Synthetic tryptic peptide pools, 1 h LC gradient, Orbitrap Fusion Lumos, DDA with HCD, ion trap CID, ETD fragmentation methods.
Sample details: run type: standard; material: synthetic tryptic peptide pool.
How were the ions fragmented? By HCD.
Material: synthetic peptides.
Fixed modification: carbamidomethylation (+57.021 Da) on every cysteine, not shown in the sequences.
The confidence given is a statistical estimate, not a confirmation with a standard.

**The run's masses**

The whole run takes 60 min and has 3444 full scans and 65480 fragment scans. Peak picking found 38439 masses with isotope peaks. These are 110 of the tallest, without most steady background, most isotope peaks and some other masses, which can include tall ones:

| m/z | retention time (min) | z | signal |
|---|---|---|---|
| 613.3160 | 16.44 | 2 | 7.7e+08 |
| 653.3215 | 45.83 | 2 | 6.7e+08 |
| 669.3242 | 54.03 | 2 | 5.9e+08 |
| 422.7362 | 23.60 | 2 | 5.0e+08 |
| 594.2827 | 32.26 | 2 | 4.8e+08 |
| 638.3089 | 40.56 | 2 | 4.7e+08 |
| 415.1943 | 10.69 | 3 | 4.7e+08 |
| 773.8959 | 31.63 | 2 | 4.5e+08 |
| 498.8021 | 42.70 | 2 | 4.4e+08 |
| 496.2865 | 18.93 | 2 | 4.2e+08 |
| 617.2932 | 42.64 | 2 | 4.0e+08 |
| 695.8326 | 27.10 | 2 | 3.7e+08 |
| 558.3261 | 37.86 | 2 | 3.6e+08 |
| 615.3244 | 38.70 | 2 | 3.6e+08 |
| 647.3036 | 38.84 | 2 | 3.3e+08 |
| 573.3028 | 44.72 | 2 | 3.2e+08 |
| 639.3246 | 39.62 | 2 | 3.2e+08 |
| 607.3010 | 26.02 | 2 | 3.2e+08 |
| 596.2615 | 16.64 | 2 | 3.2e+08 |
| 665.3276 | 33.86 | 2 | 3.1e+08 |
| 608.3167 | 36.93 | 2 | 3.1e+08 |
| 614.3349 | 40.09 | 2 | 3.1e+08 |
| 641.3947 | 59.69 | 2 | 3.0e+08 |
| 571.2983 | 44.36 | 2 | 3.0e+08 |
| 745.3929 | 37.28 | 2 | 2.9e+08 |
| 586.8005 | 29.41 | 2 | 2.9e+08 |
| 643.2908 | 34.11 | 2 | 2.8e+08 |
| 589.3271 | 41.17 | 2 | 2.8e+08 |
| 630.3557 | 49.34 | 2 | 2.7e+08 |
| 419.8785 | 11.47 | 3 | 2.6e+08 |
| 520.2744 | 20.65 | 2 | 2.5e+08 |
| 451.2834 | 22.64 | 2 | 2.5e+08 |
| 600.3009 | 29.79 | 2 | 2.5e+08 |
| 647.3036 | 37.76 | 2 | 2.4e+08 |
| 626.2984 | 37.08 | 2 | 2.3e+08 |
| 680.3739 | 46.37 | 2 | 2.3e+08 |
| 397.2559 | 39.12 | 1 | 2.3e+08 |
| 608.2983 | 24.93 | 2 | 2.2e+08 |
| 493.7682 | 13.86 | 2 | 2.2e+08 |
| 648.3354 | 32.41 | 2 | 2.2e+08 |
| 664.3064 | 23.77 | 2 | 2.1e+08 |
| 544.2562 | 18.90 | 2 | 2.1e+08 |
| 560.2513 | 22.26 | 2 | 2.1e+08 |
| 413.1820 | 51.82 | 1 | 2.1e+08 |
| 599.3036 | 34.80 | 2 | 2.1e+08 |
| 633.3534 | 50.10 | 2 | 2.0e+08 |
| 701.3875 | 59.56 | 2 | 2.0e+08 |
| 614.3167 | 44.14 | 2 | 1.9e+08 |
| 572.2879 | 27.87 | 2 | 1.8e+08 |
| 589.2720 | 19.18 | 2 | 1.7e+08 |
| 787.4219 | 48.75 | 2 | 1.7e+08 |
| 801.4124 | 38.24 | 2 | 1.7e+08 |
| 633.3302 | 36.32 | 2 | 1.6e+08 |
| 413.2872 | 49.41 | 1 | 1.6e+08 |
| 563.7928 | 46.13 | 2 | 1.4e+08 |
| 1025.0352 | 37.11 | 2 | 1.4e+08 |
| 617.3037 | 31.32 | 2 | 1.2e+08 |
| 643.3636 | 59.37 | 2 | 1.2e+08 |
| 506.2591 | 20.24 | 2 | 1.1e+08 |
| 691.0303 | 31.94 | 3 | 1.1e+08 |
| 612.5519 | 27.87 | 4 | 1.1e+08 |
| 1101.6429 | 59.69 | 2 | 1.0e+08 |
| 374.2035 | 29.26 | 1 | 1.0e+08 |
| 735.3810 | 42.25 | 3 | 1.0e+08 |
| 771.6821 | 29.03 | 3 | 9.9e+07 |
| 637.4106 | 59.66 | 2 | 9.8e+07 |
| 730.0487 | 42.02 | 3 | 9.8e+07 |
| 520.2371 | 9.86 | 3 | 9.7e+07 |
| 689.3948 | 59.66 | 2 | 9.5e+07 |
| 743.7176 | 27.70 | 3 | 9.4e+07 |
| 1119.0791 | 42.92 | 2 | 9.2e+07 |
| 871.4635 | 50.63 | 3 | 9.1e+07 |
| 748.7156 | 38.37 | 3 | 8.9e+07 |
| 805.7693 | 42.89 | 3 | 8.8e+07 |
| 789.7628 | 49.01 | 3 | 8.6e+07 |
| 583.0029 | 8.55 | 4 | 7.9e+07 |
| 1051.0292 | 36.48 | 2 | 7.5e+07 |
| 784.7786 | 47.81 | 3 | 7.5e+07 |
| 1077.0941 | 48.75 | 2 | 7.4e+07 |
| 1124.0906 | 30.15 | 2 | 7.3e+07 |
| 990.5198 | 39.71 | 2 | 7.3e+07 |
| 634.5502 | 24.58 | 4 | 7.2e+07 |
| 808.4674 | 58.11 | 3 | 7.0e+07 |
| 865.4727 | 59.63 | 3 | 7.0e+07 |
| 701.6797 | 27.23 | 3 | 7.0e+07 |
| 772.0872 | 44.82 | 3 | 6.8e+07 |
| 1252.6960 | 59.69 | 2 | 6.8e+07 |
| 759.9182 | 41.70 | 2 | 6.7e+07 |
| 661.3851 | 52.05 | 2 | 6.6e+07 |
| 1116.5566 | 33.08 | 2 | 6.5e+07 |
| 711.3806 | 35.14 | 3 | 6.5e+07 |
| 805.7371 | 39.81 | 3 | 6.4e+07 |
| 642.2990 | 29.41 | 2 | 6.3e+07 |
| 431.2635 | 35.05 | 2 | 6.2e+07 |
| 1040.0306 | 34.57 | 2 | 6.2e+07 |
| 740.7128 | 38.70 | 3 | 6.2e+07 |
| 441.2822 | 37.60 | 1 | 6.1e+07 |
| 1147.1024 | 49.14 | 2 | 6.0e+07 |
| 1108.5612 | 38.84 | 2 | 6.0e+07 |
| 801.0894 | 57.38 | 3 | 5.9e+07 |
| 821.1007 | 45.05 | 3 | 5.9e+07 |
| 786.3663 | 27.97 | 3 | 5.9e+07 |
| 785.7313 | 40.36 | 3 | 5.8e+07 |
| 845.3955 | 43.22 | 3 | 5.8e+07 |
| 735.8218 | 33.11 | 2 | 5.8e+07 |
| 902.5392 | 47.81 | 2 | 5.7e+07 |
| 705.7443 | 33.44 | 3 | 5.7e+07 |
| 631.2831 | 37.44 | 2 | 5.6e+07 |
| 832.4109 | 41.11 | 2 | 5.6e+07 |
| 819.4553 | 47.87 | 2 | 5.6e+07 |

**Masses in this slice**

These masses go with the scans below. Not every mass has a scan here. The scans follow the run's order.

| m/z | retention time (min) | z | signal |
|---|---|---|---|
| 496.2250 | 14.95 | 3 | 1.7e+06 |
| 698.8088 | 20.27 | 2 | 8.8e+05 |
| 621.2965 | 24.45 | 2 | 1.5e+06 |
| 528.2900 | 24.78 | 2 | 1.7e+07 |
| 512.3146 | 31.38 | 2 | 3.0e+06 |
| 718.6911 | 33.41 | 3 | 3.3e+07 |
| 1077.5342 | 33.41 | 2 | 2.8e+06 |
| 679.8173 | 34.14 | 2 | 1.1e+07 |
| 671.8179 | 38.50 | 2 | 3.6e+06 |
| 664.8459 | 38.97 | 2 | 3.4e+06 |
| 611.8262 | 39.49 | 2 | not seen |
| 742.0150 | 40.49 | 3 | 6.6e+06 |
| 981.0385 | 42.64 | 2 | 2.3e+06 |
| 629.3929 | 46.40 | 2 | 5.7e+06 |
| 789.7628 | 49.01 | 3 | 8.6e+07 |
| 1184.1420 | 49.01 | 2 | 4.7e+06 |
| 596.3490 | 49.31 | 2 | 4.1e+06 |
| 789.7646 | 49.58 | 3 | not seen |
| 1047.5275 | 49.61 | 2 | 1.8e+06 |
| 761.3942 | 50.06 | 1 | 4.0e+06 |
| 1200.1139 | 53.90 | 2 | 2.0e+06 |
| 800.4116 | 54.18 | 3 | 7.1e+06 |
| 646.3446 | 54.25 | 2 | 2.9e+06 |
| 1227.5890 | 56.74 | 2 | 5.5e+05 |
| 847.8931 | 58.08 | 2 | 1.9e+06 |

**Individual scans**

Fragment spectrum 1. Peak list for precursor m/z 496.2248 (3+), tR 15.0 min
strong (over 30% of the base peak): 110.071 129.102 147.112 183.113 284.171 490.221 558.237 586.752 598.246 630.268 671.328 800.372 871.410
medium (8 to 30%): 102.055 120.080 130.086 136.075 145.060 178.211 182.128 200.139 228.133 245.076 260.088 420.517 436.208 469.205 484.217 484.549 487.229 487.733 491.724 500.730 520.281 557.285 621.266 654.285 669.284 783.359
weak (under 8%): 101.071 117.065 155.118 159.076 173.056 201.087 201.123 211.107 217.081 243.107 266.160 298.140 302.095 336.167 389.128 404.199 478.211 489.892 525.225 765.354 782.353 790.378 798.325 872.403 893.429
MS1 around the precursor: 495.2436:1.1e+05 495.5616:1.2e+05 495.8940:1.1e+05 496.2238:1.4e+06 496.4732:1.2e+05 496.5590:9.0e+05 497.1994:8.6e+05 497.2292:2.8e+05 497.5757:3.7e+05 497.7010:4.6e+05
Proposed sequence: QVSGDEAENCIHK
Probability: 99%
Labelled peaks: y11 2+ (630.27), prec-H2O 3+ (490.22), y10 2+ (586.75), y6 (800.37), y5 (671.33), y7 (871.41), b6-H2O (598.25), y1 (147.11), y9 2+ (558.24), y1-H2O (129.10), y2 (284.17), Imm-H (110.07), b5-H2O (469.21), a2 (200.14), SGD internal (260.09), Imm-E (102.06), y7 2+ (436.21), y8 2+ (500.73), b7-H2O (669.28), y8-H2O 2+ (491.72), y11 3+ (420.52), SG internal (145.06), y1-NH3 (130.09), y4 (557.29), y11-H2O 2+ (621.27), DE internal (245.08), b2 (228.13), EA internal (201.09), b8-H2O (798.33), y6-H2O (782.35), y2-H2O (266.16), GD internal (173.06), b2-NH3 (211.11), y5 2+ (336.17), SG-CO internal (117.07), a1 (101.07), SGDE internal (389.13), b3-NH3 (298.14), DE-CO internal (217.08), y7 isotope (872.40), NCIH internal (525.23), GDE internal (302.10)

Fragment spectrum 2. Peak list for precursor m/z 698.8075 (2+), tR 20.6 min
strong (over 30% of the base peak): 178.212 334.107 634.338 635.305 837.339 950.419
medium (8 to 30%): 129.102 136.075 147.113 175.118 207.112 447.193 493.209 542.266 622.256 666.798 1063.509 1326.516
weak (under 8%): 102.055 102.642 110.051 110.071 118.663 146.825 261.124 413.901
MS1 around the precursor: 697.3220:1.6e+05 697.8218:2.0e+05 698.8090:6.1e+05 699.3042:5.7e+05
Proposed sequence: ADM(+15.99)LISQEGCEK
Probability: 99%
Labelled peaks: y7 (837.34), y8 (950.42), b3 (334.11), b4 (447.19), y9 (1063.51), b5-H2O (542.27), y1-H2O (129.10), y4 (493.21), y1 (147.11), y5 (622.26), M(+15.99)L internal (261.12), Imm-E (102.06)

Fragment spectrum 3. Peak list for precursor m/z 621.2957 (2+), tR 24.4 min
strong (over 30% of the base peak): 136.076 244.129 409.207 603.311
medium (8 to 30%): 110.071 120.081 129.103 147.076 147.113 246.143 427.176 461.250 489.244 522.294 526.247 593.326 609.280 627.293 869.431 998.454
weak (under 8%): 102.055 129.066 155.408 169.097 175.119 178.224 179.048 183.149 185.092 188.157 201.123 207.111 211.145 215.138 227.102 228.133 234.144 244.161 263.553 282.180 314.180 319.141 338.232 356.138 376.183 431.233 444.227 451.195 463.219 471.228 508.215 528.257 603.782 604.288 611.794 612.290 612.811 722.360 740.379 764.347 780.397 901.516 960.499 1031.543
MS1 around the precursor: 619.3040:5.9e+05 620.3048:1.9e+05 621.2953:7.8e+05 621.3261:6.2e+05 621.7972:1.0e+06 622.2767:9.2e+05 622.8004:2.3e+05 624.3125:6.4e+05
Proposed sequence: MSHAVTIEEPQ
Probability: 99%
Labelled peaks: y2 (244.13), b9 (998.45), y1 (147.08), b5 (526.25), b8 (869.43), Imm-H (110.07), b4 (427.18), b6 (627.29), b6-H2O (609.28), y2-NH3 (227.10), b7-H2O (722.36), b3 (356.14), prec-H2O 2+ (612.29), b7 (740.38), y1-H2O (129.07), Imm-E (102.06)

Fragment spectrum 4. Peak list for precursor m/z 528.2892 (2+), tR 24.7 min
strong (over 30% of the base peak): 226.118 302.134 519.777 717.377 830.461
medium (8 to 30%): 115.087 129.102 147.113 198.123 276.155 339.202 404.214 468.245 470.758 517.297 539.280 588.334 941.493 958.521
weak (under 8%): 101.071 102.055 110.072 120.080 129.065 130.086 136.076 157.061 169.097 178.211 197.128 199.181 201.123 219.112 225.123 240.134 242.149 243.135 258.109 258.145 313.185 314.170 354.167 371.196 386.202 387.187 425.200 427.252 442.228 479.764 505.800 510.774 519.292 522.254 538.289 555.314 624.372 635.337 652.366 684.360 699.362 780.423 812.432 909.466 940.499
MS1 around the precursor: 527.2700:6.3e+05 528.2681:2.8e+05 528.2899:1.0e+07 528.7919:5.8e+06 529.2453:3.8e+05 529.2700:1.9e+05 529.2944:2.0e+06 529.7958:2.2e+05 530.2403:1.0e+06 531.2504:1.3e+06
Proposed sequence: PQLEALQEK
Probability: 99%
Labelled peaks: y7 (830.46), b2 (226.12), prec-NH3 2+ (519.78), y6 (717.38), y8 (958.52), y5 (588.33), a2 (198.12), y8-NH3 (941.49), y8-H2O 2+ (470.76), b3 (339.20), y1 (147.11), y3 (404.21), y2 (276.16), y4 (517.30), b5 (539.28), y1-H2O (129.10), b4 (468.25), b6 (652.37), y2-H2O (258.15), y3-NH3 (387.19), y3-H2O (386.20), y6-H2O (699.36), y1-NH3 (130.09), Imm-Q (101.07), LEA internal (314.17), QLEA internal (442.23), b7 (780.42), QL internal (242.15), QE internal (258.11), LE-H2O internal (225.12), Imm-E (102.06), y8 2+ (479.76), LEAL internal (427.25), a6 (624.37), ALQ internal (313.19), b6-NH3 (635.34), QLE internal (371.20), b8 (909.47), b5-NH3 (522.25), LE internal (243.14)

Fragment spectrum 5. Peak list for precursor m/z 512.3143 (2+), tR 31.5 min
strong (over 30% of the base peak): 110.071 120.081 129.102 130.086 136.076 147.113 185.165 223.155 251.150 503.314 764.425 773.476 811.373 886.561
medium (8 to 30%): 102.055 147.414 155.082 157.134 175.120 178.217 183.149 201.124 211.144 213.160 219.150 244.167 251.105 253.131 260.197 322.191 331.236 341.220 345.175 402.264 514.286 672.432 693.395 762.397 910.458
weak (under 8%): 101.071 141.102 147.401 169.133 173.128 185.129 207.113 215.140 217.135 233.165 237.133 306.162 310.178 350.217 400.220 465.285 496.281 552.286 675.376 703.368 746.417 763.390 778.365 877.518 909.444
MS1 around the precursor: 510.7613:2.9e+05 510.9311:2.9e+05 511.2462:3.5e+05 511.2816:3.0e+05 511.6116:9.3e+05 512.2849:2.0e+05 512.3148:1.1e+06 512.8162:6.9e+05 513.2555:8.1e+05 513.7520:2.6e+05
Proposed sequence: HLTLVEAIK
Probability: 99%
Labelled peaks: b2 (251.15), Imm-H (110.07), y7 (773.48), y1 (147.11), a2 (223.16), y1-H2O (129.10), prec-H2O 2+ (503.31), b7 (764.43), y8 (886.56), y1-NH3 (130.09), LV-CO internal (185.17), b6 (693.40), LV internal (213.16), Imm-E (102.06), y2 (260.20), AI-CO internal (157.13), y6 (672.43), y3 (331.24), b7-H2O (746.42), LT internal (215.14), b8 (877.52), AI internal (185.13), b4 (465.29), b6-H2O (675.38)

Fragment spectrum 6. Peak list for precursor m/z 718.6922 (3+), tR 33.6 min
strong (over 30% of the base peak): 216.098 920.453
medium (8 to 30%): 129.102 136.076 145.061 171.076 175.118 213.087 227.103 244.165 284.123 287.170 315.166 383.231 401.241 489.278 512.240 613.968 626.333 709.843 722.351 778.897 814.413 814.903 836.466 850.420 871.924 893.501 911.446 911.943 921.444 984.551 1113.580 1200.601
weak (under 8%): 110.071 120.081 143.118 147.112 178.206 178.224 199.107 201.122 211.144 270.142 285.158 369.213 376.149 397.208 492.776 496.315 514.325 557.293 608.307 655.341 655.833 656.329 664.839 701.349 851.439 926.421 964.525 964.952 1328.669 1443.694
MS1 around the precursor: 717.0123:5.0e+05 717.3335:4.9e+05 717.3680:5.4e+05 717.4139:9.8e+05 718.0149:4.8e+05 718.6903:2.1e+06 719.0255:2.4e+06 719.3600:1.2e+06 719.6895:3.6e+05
Proposed sequence: SGAVPDALDQSGYGPLHTAAAR
Probability: 99%
Labelled peaks: y18 2+ (920.45), b3 (216.10), y9 (893.50), a4 (287.17), PDA internal (284.12), y11 (1113.58), y16 2+ isotope (814.90), y16 2+ (814.41), y18-NH3 2+ (911.94), y12 (1200.60), y14 2+ (722.35), b2 (145.06), b4 (315.17), y8 (836.47), y15 2+ (778.90), Imm-Y (136.08), y18-H2O 2+ (911.45), y5 (489.28), PDALD internal (512.24), PD internal (213.09), y6 (626.33), y17 2+ (871.92), y1 (175.12), y14 (1443.69), y13-NH3 2+ (656.33), y11 2+ (557.29), y13 (1328.67), y13-H2O 2+ (655.83), y13 2+ (664.84), Imm-H (110.07), PDAL internal (397.21), PL internal (211.14)

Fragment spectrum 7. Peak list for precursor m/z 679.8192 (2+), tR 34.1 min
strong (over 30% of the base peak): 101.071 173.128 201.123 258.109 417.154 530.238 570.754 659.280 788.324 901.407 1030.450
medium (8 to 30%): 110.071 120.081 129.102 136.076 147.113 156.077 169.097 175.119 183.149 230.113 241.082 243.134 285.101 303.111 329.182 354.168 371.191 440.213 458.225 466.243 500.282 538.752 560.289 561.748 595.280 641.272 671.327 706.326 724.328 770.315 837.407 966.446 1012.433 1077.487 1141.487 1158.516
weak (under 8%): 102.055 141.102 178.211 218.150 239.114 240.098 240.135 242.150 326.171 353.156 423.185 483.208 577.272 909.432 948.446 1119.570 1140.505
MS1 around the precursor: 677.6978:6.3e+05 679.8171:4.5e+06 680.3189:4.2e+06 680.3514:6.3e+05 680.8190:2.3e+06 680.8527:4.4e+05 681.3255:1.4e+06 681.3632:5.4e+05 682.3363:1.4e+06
Proposed sequence: SLQELEELNM(+15.99)H
Probability: 99%
Labelled peaks: a2 (173.13), y6 (788.32), y7 (901.41), y9-H2O 2+ (570.75), Imm-Q (101.07), y3 (417.15), QE internal (258.11), y8 (1030.45), y4 (530.24), b2 (201.12), y5 (659.28), b4 (458.23), b3 (329.18), y1 (156.08), y6-CH4SO (724.33), y6-H2O (770.32), Imm-H (110.07), y9-NH3 (1141.49), y8-CH4SO (966.45), y2 (303.11), y7-CH4SO (837.41), y8-H2O (1012.43), LQE internal (371.19), y5-CH4SO (595.28), y5-H2O (641.27), EL internal (243.13), QE-CO internal (230.11), b4-H2O (440.21), y2-H2O (285.10), y4-CH4SO (466.24), y9 (1158.52), QE-H2O internal (240.10), y9-H2O (1140.51), y3-CH4SO (353.16), y2-CH4SO (239.11), LQ internal (242.15), Imm-E (102.06)

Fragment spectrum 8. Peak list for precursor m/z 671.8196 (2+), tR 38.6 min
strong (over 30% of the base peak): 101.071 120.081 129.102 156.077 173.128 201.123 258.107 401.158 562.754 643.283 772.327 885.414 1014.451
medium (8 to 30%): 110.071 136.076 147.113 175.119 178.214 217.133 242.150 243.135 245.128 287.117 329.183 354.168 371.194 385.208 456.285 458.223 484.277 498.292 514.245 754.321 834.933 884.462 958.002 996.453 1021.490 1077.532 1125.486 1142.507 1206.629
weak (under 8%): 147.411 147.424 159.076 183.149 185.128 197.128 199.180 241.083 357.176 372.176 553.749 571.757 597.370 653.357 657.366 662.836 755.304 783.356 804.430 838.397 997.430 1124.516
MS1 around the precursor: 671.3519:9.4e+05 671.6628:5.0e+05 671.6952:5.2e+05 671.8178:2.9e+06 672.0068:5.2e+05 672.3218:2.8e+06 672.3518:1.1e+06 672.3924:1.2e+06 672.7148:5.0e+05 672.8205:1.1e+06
Relative to scan 7, the neutral mass is about 16.00 Da lighter. Shared peaks include that scan's b2, b3, b4 and y1. Shifted by that mass: scan 7's y2 to 287.12, y3 to 401.16, y4 to 514.25, y5 to 643.28, y6 to 772.33.
Proposed sequence: SLQELEELNMH
Probability: 99%
Labelled peaks: a2 (173.13), y9-H2O 2+ (562.75), y6 (772.33), b2 (201.12), y8 (1014.45), y7 (885.41), y1 (156.08), Imm-Q (101.07), QE internal (258.11), y5 (643.28), y3 (401.16), y4 (514.25), Imm-H (110.07), y9-NH3 (1125.49), LQEL internal (484.28), b3 (329.18), b4 (458.22), y2 (287.12), LQE internal (371.19), y8-H2O (996.45), y6-H2O (754.32), y9 (1142.51), ELE-H2O internal (354.17), LQ internal (242.15), EL internal (243.14), y9-H2O (1124.52), y6-NH3 (755.30), ELE internal (372.18), y8-NH3 (997.43), y9 2+ (571.76), ELN internal (357.18)

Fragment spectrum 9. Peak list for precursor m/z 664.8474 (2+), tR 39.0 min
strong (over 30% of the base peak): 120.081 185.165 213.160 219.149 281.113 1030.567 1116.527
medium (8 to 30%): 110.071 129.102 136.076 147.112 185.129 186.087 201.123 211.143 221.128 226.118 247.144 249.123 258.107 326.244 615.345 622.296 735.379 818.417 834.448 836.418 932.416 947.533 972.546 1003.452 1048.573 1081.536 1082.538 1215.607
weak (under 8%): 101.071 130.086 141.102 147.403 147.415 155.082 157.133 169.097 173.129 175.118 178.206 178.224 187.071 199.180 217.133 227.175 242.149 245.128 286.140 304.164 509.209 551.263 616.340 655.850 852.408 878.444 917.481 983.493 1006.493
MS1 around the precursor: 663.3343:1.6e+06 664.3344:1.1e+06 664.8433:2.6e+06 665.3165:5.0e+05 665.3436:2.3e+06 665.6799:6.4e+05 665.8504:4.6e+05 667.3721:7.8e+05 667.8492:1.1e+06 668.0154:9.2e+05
Proposed sequence: IVIAGNHELTFD
Probability: 99%
Labelled peaks: Imm-F (120.08), a2 (185.17), b2 (213.16), y10 (1116.53), y2 (281.11), b10-H2O (1030.57), y9 (1003.45), TF-CO internal (221.13), b9 (947.53), Imm-H (110.07), b10 (1048.57), b8 (834.45), y8 (932.42), TF internal (249.12), b3 (326.24), IA internal (185.13), y11 (1215.61), IA-CO internal (157.13), IAG internal (242.15), prec-H2O 2+ (655.85)

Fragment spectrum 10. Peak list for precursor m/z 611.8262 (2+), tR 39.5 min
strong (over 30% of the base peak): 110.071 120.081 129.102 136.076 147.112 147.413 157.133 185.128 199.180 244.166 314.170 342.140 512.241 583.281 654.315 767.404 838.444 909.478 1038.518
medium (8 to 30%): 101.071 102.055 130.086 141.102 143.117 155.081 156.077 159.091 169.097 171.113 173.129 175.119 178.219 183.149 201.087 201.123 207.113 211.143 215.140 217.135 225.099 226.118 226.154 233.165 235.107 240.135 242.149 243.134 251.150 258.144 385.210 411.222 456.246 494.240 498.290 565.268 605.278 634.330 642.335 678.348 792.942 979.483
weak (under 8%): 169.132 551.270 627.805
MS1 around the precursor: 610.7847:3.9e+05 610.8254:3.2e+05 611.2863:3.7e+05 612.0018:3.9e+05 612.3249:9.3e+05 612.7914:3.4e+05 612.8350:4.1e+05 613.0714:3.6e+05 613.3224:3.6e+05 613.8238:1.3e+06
Proposed sequence: ALEAALAAGLHDA
Probability: 99%
Labelled peaks: a2 (157.13), b2 (185.13), y7 (654.32), Imm-H (110.07), y6 (583.28), y8 (767.40), y3 (342.14), y9 (838.44), y10 (909.48), b3 (314.17), y5 (512.24), y11 (1038.52), LH internal (251.15), b4 (385.21), b5 (456.25), LE internal (243.13), EA internal (201.09), y5-H2O (494.24), GL internal (171.11), GL-CO internal (143.12), LE-CO internal (215.14), Imm-E (102.06), y6-H2O (565.27), AGL internal (242.15)

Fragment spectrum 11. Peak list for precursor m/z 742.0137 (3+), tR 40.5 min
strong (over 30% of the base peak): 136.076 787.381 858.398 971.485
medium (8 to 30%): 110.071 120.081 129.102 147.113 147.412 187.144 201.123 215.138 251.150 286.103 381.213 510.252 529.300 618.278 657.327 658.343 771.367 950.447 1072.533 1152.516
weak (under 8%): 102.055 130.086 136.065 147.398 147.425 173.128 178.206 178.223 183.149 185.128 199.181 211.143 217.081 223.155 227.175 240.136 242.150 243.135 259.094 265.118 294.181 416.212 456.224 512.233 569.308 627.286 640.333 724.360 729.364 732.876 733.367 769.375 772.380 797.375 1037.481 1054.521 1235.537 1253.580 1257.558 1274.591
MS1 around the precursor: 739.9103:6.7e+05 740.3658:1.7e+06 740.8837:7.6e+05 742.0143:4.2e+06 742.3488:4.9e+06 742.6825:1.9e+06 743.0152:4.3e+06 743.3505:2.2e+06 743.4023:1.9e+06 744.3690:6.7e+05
Proposed sequence: TGKEIEEYSDTLSNFESFK
Probability: 99%
Labelled peaks: y7 (858.40), Imm-Y (136.08), b7 (787.38), y8 (971.49), y1-H2O (129.10), y6 (771.37), Imm-F (120.08), b6 (658.34), y9 (1072.53), y3 (381.21), y1 (147.11), y5 (657.33), b8 (950.45), TL internal (215.14), y4 (510.25), b5 (529.30), TL-CO internal (187.14), b10 (1152.52), b11-H2O 2+ (618.28), LS internal (201.12), b4 (416.21), y2 (294.18), Imm-E (102.06), b11-H2O (1235.54), b6-H2O (640.33), y1-NH3 (130.09), EI internal (243.14), b9 (1037.48), EE internal (259.09), b7-H2O (769.38), b11 2+ (627.29), y11 (1274.59), y11-NH3 (1257.56), y6 isotope (772.38), y9-H2O (1054.52), DT internal (217.08), LS-CO internal (173.13)

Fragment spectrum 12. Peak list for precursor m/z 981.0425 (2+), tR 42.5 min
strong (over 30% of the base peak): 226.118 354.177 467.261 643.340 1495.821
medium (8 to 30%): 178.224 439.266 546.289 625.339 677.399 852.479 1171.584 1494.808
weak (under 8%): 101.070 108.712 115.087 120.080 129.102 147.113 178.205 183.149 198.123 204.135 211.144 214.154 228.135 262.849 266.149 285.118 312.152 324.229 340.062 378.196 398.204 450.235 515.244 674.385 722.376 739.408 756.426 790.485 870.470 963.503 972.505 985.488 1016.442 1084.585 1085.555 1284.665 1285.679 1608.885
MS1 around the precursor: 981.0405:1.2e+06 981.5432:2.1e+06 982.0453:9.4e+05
Proposed sequence: PQQLPIISVDNLPPASSGK
Probability: 99%
Labelled peaks: y7 (643.34), b3 (354.18), b2 (226.12), b4 (467.26), b14-NH3 (1495.82), y15 (1494.81), y12 (1171.58), y6 (546.29), y7-H2O (625.34), a4 (439.27), b6 (677.40), y8 (756.43), y9 (870.47), y10 (985.49), LP-CO internal (183.15), y1-H2O (129.10), b4-NH3 (450.24), a2 (198.12), y13 isotope (1285.68), b7 (790.49), y13 (1284.67), y4 (378.20), LP internal (211.14), LPI internal (324.23), NL internal (228.14), y8-NH3 (739.41), y2 (204.14), PPA internal (266.15), y1 (147.11), Imm-Q (101.07)

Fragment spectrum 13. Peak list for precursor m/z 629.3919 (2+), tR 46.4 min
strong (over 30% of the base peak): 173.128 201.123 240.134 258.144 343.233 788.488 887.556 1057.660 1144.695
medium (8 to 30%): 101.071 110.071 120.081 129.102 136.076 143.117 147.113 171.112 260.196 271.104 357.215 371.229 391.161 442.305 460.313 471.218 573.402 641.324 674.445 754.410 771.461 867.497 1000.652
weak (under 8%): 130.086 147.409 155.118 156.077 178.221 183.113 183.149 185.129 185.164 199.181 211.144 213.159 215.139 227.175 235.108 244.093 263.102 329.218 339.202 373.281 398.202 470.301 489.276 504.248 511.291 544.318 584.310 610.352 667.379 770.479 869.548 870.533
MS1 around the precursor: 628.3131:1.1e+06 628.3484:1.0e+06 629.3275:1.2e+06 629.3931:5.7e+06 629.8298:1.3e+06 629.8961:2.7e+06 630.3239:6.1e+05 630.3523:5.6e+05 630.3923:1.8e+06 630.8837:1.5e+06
Proposed sequence: LSGLVNTISILK
Probability: 99%
Labelled peaks: y8 (887.56), y7 (788.49), y10 (1057.66), b3 (258.14), b3-H2O (240.13), a4 (343.23), y11 (1144.70), b2 (201.12), a2 (173.13), y4 (460.31), b4 (371.23), y6 (674.45), y1 (147.11), y2 (260.20), SGLV internal (357.22), GL-CO internal (143.12), y1-H2O (129.10), b9-H2O (867.50), y5 (573.40), y7-NH3 (771.46), y4-H2O (442.31), GL internal (171.11), IL-CO internal (199.18), b2-H2O (183.11), y3 (373.28), LV-CO internal (185.16), y1-NH3 (130.09), y7-H2O (770.48), y8-NH3 (870.53), y8-H2O (869.55), IL internal (227.18), TI internal (215.14), LV internal (213.16), b7-H2O (667.38), b5 (470.30)

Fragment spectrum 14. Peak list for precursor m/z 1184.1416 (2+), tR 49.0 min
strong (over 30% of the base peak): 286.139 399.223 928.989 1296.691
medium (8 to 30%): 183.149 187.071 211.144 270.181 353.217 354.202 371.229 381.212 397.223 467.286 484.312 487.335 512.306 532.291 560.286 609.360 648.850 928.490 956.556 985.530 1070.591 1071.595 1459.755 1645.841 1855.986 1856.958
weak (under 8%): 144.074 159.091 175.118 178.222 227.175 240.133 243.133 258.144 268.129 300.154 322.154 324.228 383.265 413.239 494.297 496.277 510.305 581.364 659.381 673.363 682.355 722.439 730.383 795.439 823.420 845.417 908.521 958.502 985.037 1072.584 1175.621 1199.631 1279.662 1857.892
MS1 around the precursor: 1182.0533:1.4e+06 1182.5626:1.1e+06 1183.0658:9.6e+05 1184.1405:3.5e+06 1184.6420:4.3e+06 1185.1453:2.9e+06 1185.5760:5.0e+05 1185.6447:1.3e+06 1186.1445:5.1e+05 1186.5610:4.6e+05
Proposed sequence: EGVILPIWYPENPSLGDKIAR
Probability: 99%
Labelled peaks: y12 (1296.69), b3 (286.14), b4 (399.22), y16 2+ isotope (928.99), y13 (1459.76), y16 2+ (928.49), a4 (371.23), y16 (1855.99), y4 (487.34), PIW internal (397.22), y9 (956.56), a5 (484.31), PIWY internal (560.29), y14 (1645.84), b5 (512.31), LP internal (211.14), b4-H2O (381.21), b2 (187.07), y12 2+ (648.85), b9 (1071.60), y17 2+ isotope (985.53), y10 (1070.59), b6 (609.36), LP-CO internal (183.15), GVI internal (270.18), y17 2+ (985.04), b5-H2O (494.30), y14 2+ (823.42), y13 2+ (730.38), b3-H2O (268.13), y6 (659.38), b8 (908.52), Imm-W (159.09), y1 (175.12), LPIW internal (510.31), a3 (258.14), b7 (722.44), IL internal (227.18), b9 isotope (1072.58), GVIL internal (383.27), ILP internal (324.23), y11 (1199.63), b11-H2O (1279.66), prec-NH3 2+ (1175.62), a6 (581.36)

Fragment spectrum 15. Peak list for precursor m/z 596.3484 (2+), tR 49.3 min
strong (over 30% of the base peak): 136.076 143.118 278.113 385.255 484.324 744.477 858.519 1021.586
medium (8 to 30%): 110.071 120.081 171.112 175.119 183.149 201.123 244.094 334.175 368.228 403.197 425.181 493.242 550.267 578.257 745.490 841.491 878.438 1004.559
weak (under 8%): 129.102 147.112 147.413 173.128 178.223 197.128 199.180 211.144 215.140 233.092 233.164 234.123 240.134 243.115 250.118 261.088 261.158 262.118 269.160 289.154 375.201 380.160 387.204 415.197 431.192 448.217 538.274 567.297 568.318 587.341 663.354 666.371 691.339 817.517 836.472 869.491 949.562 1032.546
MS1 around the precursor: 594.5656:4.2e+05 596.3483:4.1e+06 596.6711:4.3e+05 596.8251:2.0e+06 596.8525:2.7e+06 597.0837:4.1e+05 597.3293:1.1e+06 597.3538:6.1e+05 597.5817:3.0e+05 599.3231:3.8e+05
Proposed sequence: GLYNFIVPLR
Probability: 99%
Labelled peaks: Imm-Y (136.08), y4 (484.32), y7 (858.52), y3 (385.26), y6 (744.48), YN internal (278.11), y8 (1021.59), a2 (143.12), Imm-F (120.08), y1 (175.12), YNF internal (425.18), y6 isotope (745.49), b2 (171.11), b5-NH3 (578.26), y8-NH3 (1004.56), y7-NH3 (841.49), y3-NH3 (368.23), b3 (334.18), PL-CO internal (183.15), prec-H2O 2+ (587.34), b4-NH3 (431.19), NF internal (262.12), NF-CO internal (234.12), PL internal (211.14), b4 (448.22), FI internal (261.16), NFI internal (375.20), FI-CO internal (233.16), b6-NH3 (691.34), LYNF internal (538.27), VP internal (197.13), YN-CO internal (250.12)

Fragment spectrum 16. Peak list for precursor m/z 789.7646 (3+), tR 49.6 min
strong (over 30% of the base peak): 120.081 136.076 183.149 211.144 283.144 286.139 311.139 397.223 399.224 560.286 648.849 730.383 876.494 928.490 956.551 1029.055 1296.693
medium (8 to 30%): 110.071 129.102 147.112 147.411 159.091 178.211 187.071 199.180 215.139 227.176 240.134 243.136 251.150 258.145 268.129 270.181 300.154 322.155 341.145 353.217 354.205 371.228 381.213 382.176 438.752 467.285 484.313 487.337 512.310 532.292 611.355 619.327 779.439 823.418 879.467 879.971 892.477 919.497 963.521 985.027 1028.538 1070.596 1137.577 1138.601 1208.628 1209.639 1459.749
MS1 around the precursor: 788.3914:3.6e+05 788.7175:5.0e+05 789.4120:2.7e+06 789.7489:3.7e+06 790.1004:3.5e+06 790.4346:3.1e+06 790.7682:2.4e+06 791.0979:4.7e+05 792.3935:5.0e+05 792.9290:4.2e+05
The same neutral mass as scan 14, in a different charge state. Shared peaks include that scan's y10, y12, y12 2+, y13, y13 2+, y14 2+, y16 2+ and y17 2+.
Proposed sequence: EGVILPIWYPENPSLGDKIAR
Probability: 99%
Labelled peaks: y12 (1296.69), y12 2+ (648.85), y16 2+ (928.49), PIW internal (397.22), Imm-Y (136.08), b3 (286.14), y13 2+ (730.38), y9 (956.55), LP internal (211.14), b4 (399.22), PIWY internal (560.29), LP-CO internal (183.15), a4 (371.23), b2 (187.07), y14 2+ (823.42), y15 2+ (879.97), y13 (1459.75), y17 2+ (985.03), b4-H2O (381.21), y4 (487.34), Imm-W (159.09), y10 (1070.60), a5 (484.31), IL internal (227.18), GVI internal (270.18), b5 (512.31), b3-H2O (268.13), a3 (258.15), y16-H2O 2+ (919.50), PEN internal (341.15), IL-CO internal (199.18)
Another precursor seems to contribute: YFAQVGLEHLASSSPPAFGFLK/3 at m/z 789.41, with y1 (147.11), b2 (311.14), b3 (382.18), y5 (611.36), y7 (779.44), y8 (876.49), y9 (963.52), y12 (1208.63)

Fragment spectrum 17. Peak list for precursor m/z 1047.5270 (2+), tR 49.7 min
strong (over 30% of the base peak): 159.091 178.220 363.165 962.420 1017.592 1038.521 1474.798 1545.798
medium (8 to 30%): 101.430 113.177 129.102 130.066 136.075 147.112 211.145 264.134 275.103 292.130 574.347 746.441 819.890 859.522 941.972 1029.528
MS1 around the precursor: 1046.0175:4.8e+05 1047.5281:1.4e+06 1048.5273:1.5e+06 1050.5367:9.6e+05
Proposed sequence: QYAWANDDISALTASNLLK
Probability: 99%
Labelled peaks: y10 (1017.59), prec-H2O 2+ (1038.52), Imm-W (159.09), b3 (363.17), y15 (1545.80), y14 (1474.80), b2 (292.13), y5 (574.35), y7 (746.44), a2 (264.13), y1 (147.11), Imm-Y (136.08), y8 (859.52), b2-NH3 (275.10), y1-H2O (129.10)

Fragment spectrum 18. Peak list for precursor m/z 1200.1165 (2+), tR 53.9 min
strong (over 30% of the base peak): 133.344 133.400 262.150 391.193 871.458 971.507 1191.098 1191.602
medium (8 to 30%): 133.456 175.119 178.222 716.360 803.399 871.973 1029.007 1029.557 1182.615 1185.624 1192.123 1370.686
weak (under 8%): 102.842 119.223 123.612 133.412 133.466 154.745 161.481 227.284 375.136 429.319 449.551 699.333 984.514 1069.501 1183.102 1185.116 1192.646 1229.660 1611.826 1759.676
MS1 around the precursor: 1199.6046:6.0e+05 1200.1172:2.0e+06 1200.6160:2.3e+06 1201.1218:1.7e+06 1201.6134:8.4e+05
Proposed sequence: AALSDAELGRWAELLSPLDESR
Probability: 99%
Labelled peaks: y17 2+ (971.51), y3 (391.19), prec-NH3 2+ (1191.60), y2 (262.15), prec-H2O 2+ (1191.10), y15 2+ (871.46), y6 (716.36), prec-NH3 2+ isotope (1192.12), b13 (1370.69), y9 (1029.56), y15 2+ isotope (871.97), y7 (803.40), y1 (175.12), y18 2+ (1029.01), y14-NH3 (1611.83), y6-NH3 (699.33), b10 (984.51), y11 (1229.66)

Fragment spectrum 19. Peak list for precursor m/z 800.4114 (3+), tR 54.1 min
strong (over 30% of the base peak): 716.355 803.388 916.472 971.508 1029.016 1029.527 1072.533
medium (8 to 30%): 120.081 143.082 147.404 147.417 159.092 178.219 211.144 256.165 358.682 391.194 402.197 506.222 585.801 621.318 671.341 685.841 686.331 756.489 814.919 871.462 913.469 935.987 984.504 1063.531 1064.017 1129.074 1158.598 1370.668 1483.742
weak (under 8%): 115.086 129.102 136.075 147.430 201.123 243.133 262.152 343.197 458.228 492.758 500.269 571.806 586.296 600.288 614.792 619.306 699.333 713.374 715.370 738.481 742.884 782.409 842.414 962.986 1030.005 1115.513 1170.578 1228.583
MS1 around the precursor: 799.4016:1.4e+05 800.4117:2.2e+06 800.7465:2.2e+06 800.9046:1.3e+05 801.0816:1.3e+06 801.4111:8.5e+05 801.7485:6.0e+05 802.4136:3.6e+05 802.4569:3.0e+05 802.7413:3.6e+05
Same neutral mass as scan 18, in a different charge state and at about the same time. The peaks in common include scan 18's b13, y2, y3, y6, y7, y15 2+, y17 2+ and y18 2+.
Proposed sequence: AALSDAELGRWAELLSPLDESR
Probability: 99%
Labelled peaks: y7 (803.39), y6 (716.36), y19 2+ (1072.53), y18 2+ isotope (1029.53), y8 (916.47), y17 2+ (971.51), y18 2+ (1029.02), b13 2+ (685.84), b13 (1370.67), y14 2+ (814.92), y15 2+ (871.46), y3 (391.19), b13 2+ isotope (686.33), b12 2+ (621.32), b10 (984.50), y16 2+ (935.99), b2 (143.08), y6 2+ (358.68), PL internal (211.14), y20 2+ (1129.07), y7 2+ (402.20), b3 (256.17), y19-NH3 2+ (1064.02), y10 (1158.60), y4 (506.22), b11 2+ (585.80), y19-H2O 2+ (1063.53), b14 (1483.74), Imm-W (159.09), b4 (343.20), y2 (262.15), a2 (115.09), y5 (619.31), y6-NH3 (699.33), y17-NH3 2+ (962.99), b11 2+ isotope (586.30), b11 (1170.58), b5 (458.23), LS internal (201.12), EL internal (243.13), b10 2+ (492.76)

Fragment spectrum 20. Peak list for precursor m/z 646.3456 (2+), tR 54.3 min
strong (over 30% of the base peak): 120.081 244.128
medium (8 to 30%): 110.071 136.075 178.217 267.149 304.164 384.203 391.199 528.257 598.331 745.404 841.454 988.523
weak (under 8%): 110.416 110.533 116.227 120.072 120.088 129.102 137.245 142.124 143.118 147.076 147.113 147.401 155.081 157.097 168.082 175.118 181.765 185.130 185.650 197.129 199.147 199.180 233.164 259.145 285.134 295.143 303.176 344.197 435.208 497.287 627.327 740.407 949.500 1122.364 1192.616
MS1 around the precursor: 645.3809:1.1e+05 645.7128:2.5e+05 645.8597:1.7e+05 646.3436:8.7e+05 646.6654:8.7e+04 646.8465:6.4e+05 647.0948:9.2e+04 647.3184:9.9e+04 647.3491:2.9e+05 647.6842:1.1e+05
Proposed sequence: VGFFTLVHFPQ
Probability: 99%
Labelled peaks: Imm-F (120.08), y2 (244.13), y7 (841.45), b3 (304.16), y4 (528.26), FF-CO internal (267.15), y8 (988.52), VHF internal (384.20), y3 (391.20), Imm-H (110.07), y6 (740.41), a2 (129.10), HF internal (285.13), y5 (627.33), LVHF internal (497.29), y10 (1192.62), y1 (147.08), b2 (157.10), FF internal (295.14)

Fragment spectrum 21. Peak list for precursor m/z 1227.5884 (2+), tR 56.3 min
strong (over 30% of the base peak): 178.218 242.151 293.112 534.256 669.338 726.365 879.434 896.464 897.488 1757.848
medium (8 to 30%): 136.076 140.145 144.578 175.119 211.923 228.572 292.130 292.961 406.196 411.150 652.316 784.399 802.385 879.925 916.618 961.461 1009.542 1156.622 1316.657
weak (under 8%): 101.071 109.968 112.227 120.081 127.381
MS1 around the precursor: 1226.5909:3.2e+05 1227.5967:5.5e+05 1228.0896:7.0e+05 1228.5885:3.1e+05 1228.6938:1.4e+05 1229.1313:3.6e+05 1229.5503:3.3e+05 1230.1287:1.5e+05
Proposed sequence: YELQYPGTWCFIGLGPPGGWR
Probability: 99%
Labelled peaks: y7 (726.37), b2 (293.11), y9 (896.46), y16 (1757.85), y6 (669.34), y16 2+ (879.43), b4 (534.26), LQ internal (242.15), b3 (406.20), y12 (1316.66), y1 (175.12), y10 (1009.54), y16 2+ isotope (879.93), y6-NH3 (652.32), y11 (1156.62), QY internal (292.13), y14 2+ (802.39), Imm-Y (136.08), Imm-Q (101.07), Imm-F (120.08)

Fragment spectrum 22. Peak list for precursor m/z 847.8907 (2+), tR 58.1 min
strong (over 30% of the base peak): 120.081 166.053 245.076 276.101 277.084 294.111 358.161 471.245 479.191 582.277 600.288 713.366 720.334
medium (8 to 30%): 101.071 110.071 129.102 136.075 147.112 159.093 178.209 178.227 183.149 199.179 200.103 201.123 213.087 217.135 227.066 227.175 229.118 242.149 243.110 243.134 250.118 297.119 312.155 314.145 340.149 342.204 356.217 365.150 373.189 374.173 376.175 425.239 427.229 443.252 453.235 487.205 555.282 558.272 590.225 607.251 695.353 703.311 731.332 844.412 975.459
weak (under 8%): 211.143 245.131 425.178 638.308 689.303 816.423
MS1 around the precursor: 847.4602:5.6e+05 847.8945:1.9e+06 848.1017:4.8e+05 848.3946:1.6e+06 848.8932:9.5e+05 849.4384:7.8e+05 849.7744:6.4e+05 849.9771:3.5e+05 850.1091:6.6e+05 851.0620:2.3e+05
Proposed sequence: EDLLELMMLQNAQM(+15.99)
Probability: 99%
Labelled peaks: y1 (166.05), b3 (358.16), y2 (294.11), b2 (245.08), y2-NH3 (277.08), b5 (600.29), y2-H2O (276.10), b4 (471.25), b6 (713.37), b5-H2O (582.28), y4 (479.19), y6 (720.33), b7 (844.41), LE internal (243.13), y5 (607.25), QNA internal (314.15), y3 (365.15), b4-H2O (453.24), LLE internal (356.22), AQ internal (200.10), LQNA internal (427.23), LQ internal (242.15), a4 (443.25), Imm-Q (101.07), DL-CO internal (201.12), b2-H2O (227.07), b3-H2O (340.15), b6-H2O (695.35), QN internal (243.11), y5-NH3 (590.23), LL internal (227.18), DL internal (229.12), MLQ internal (373.19), LMM internal (376.18), y6-NH3 (703.31), b8 (975.46), LL-CO internal (199.18), DLL internal (342.20), LM-CO internal (217.14), ELM internal (374.17), a7 (816.42), LM internal (245.13)

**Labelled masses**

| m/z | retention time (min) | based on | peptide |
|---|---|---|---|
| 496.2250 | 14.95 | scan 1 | QVSGDEAENCIHK |
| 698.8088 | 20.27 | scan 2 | ADM(+15.99)LISQEGCEK |
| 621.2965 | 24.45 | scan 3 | MSHAVTIEEPQ |
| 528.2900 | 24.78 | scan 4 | PQLEALQEK |
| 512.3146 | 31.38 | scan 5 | HLTLVEAIK |
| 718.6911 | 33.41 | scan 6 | SGAVPDALDQSGYGPLHTAAAR |
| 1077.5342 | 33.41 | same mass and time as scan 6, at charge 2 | SGAVPDALDQSGYGPLHTAAAR |
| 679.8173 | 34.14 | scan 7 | SLQELEELNM(+15.99)H |
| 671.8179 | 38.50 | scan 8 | SLQELEELNMH |
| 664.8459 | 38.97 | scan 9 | IVIAGNHELTFD |
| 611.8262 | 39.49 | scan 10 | ALEAALAAGLHDA |
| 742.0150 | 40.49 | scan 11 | TGKEIEEYSDTLSNFESFK |
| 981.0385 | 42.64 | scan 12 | PQQLPIISVDNLPPASSGK |
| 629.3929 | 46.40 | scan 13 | LSGLVNTISILK |
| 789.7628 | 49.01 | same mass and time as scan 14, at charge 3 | EGVILPIWYPENPSLGDKIAR |
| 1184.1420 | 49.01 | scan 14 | EGVILPIWYPENPSLGDKIAR |
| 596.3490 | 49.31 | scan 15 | GLYNFIVPLR |
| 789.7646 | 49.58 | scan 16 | EGVILPIWYPENPSLGDKIAR |
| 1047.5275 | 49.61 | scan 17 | QYAWANDDISALTASNLLK |
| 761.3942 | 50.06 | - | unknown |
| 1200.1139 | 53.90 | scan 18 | AALSDAELGRWAELLSPLDESR |
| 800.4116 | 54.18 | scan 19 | AALSDAELGRWAELLSPLDESR |
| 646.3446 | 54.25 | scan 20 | VGFFTLVHFPQ |
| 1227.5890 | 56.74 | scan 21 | YELQYPGTWCFIGLGPPGGWR |
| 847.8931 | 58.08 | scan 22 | EDLLELMMLQNAQM(+15.99) |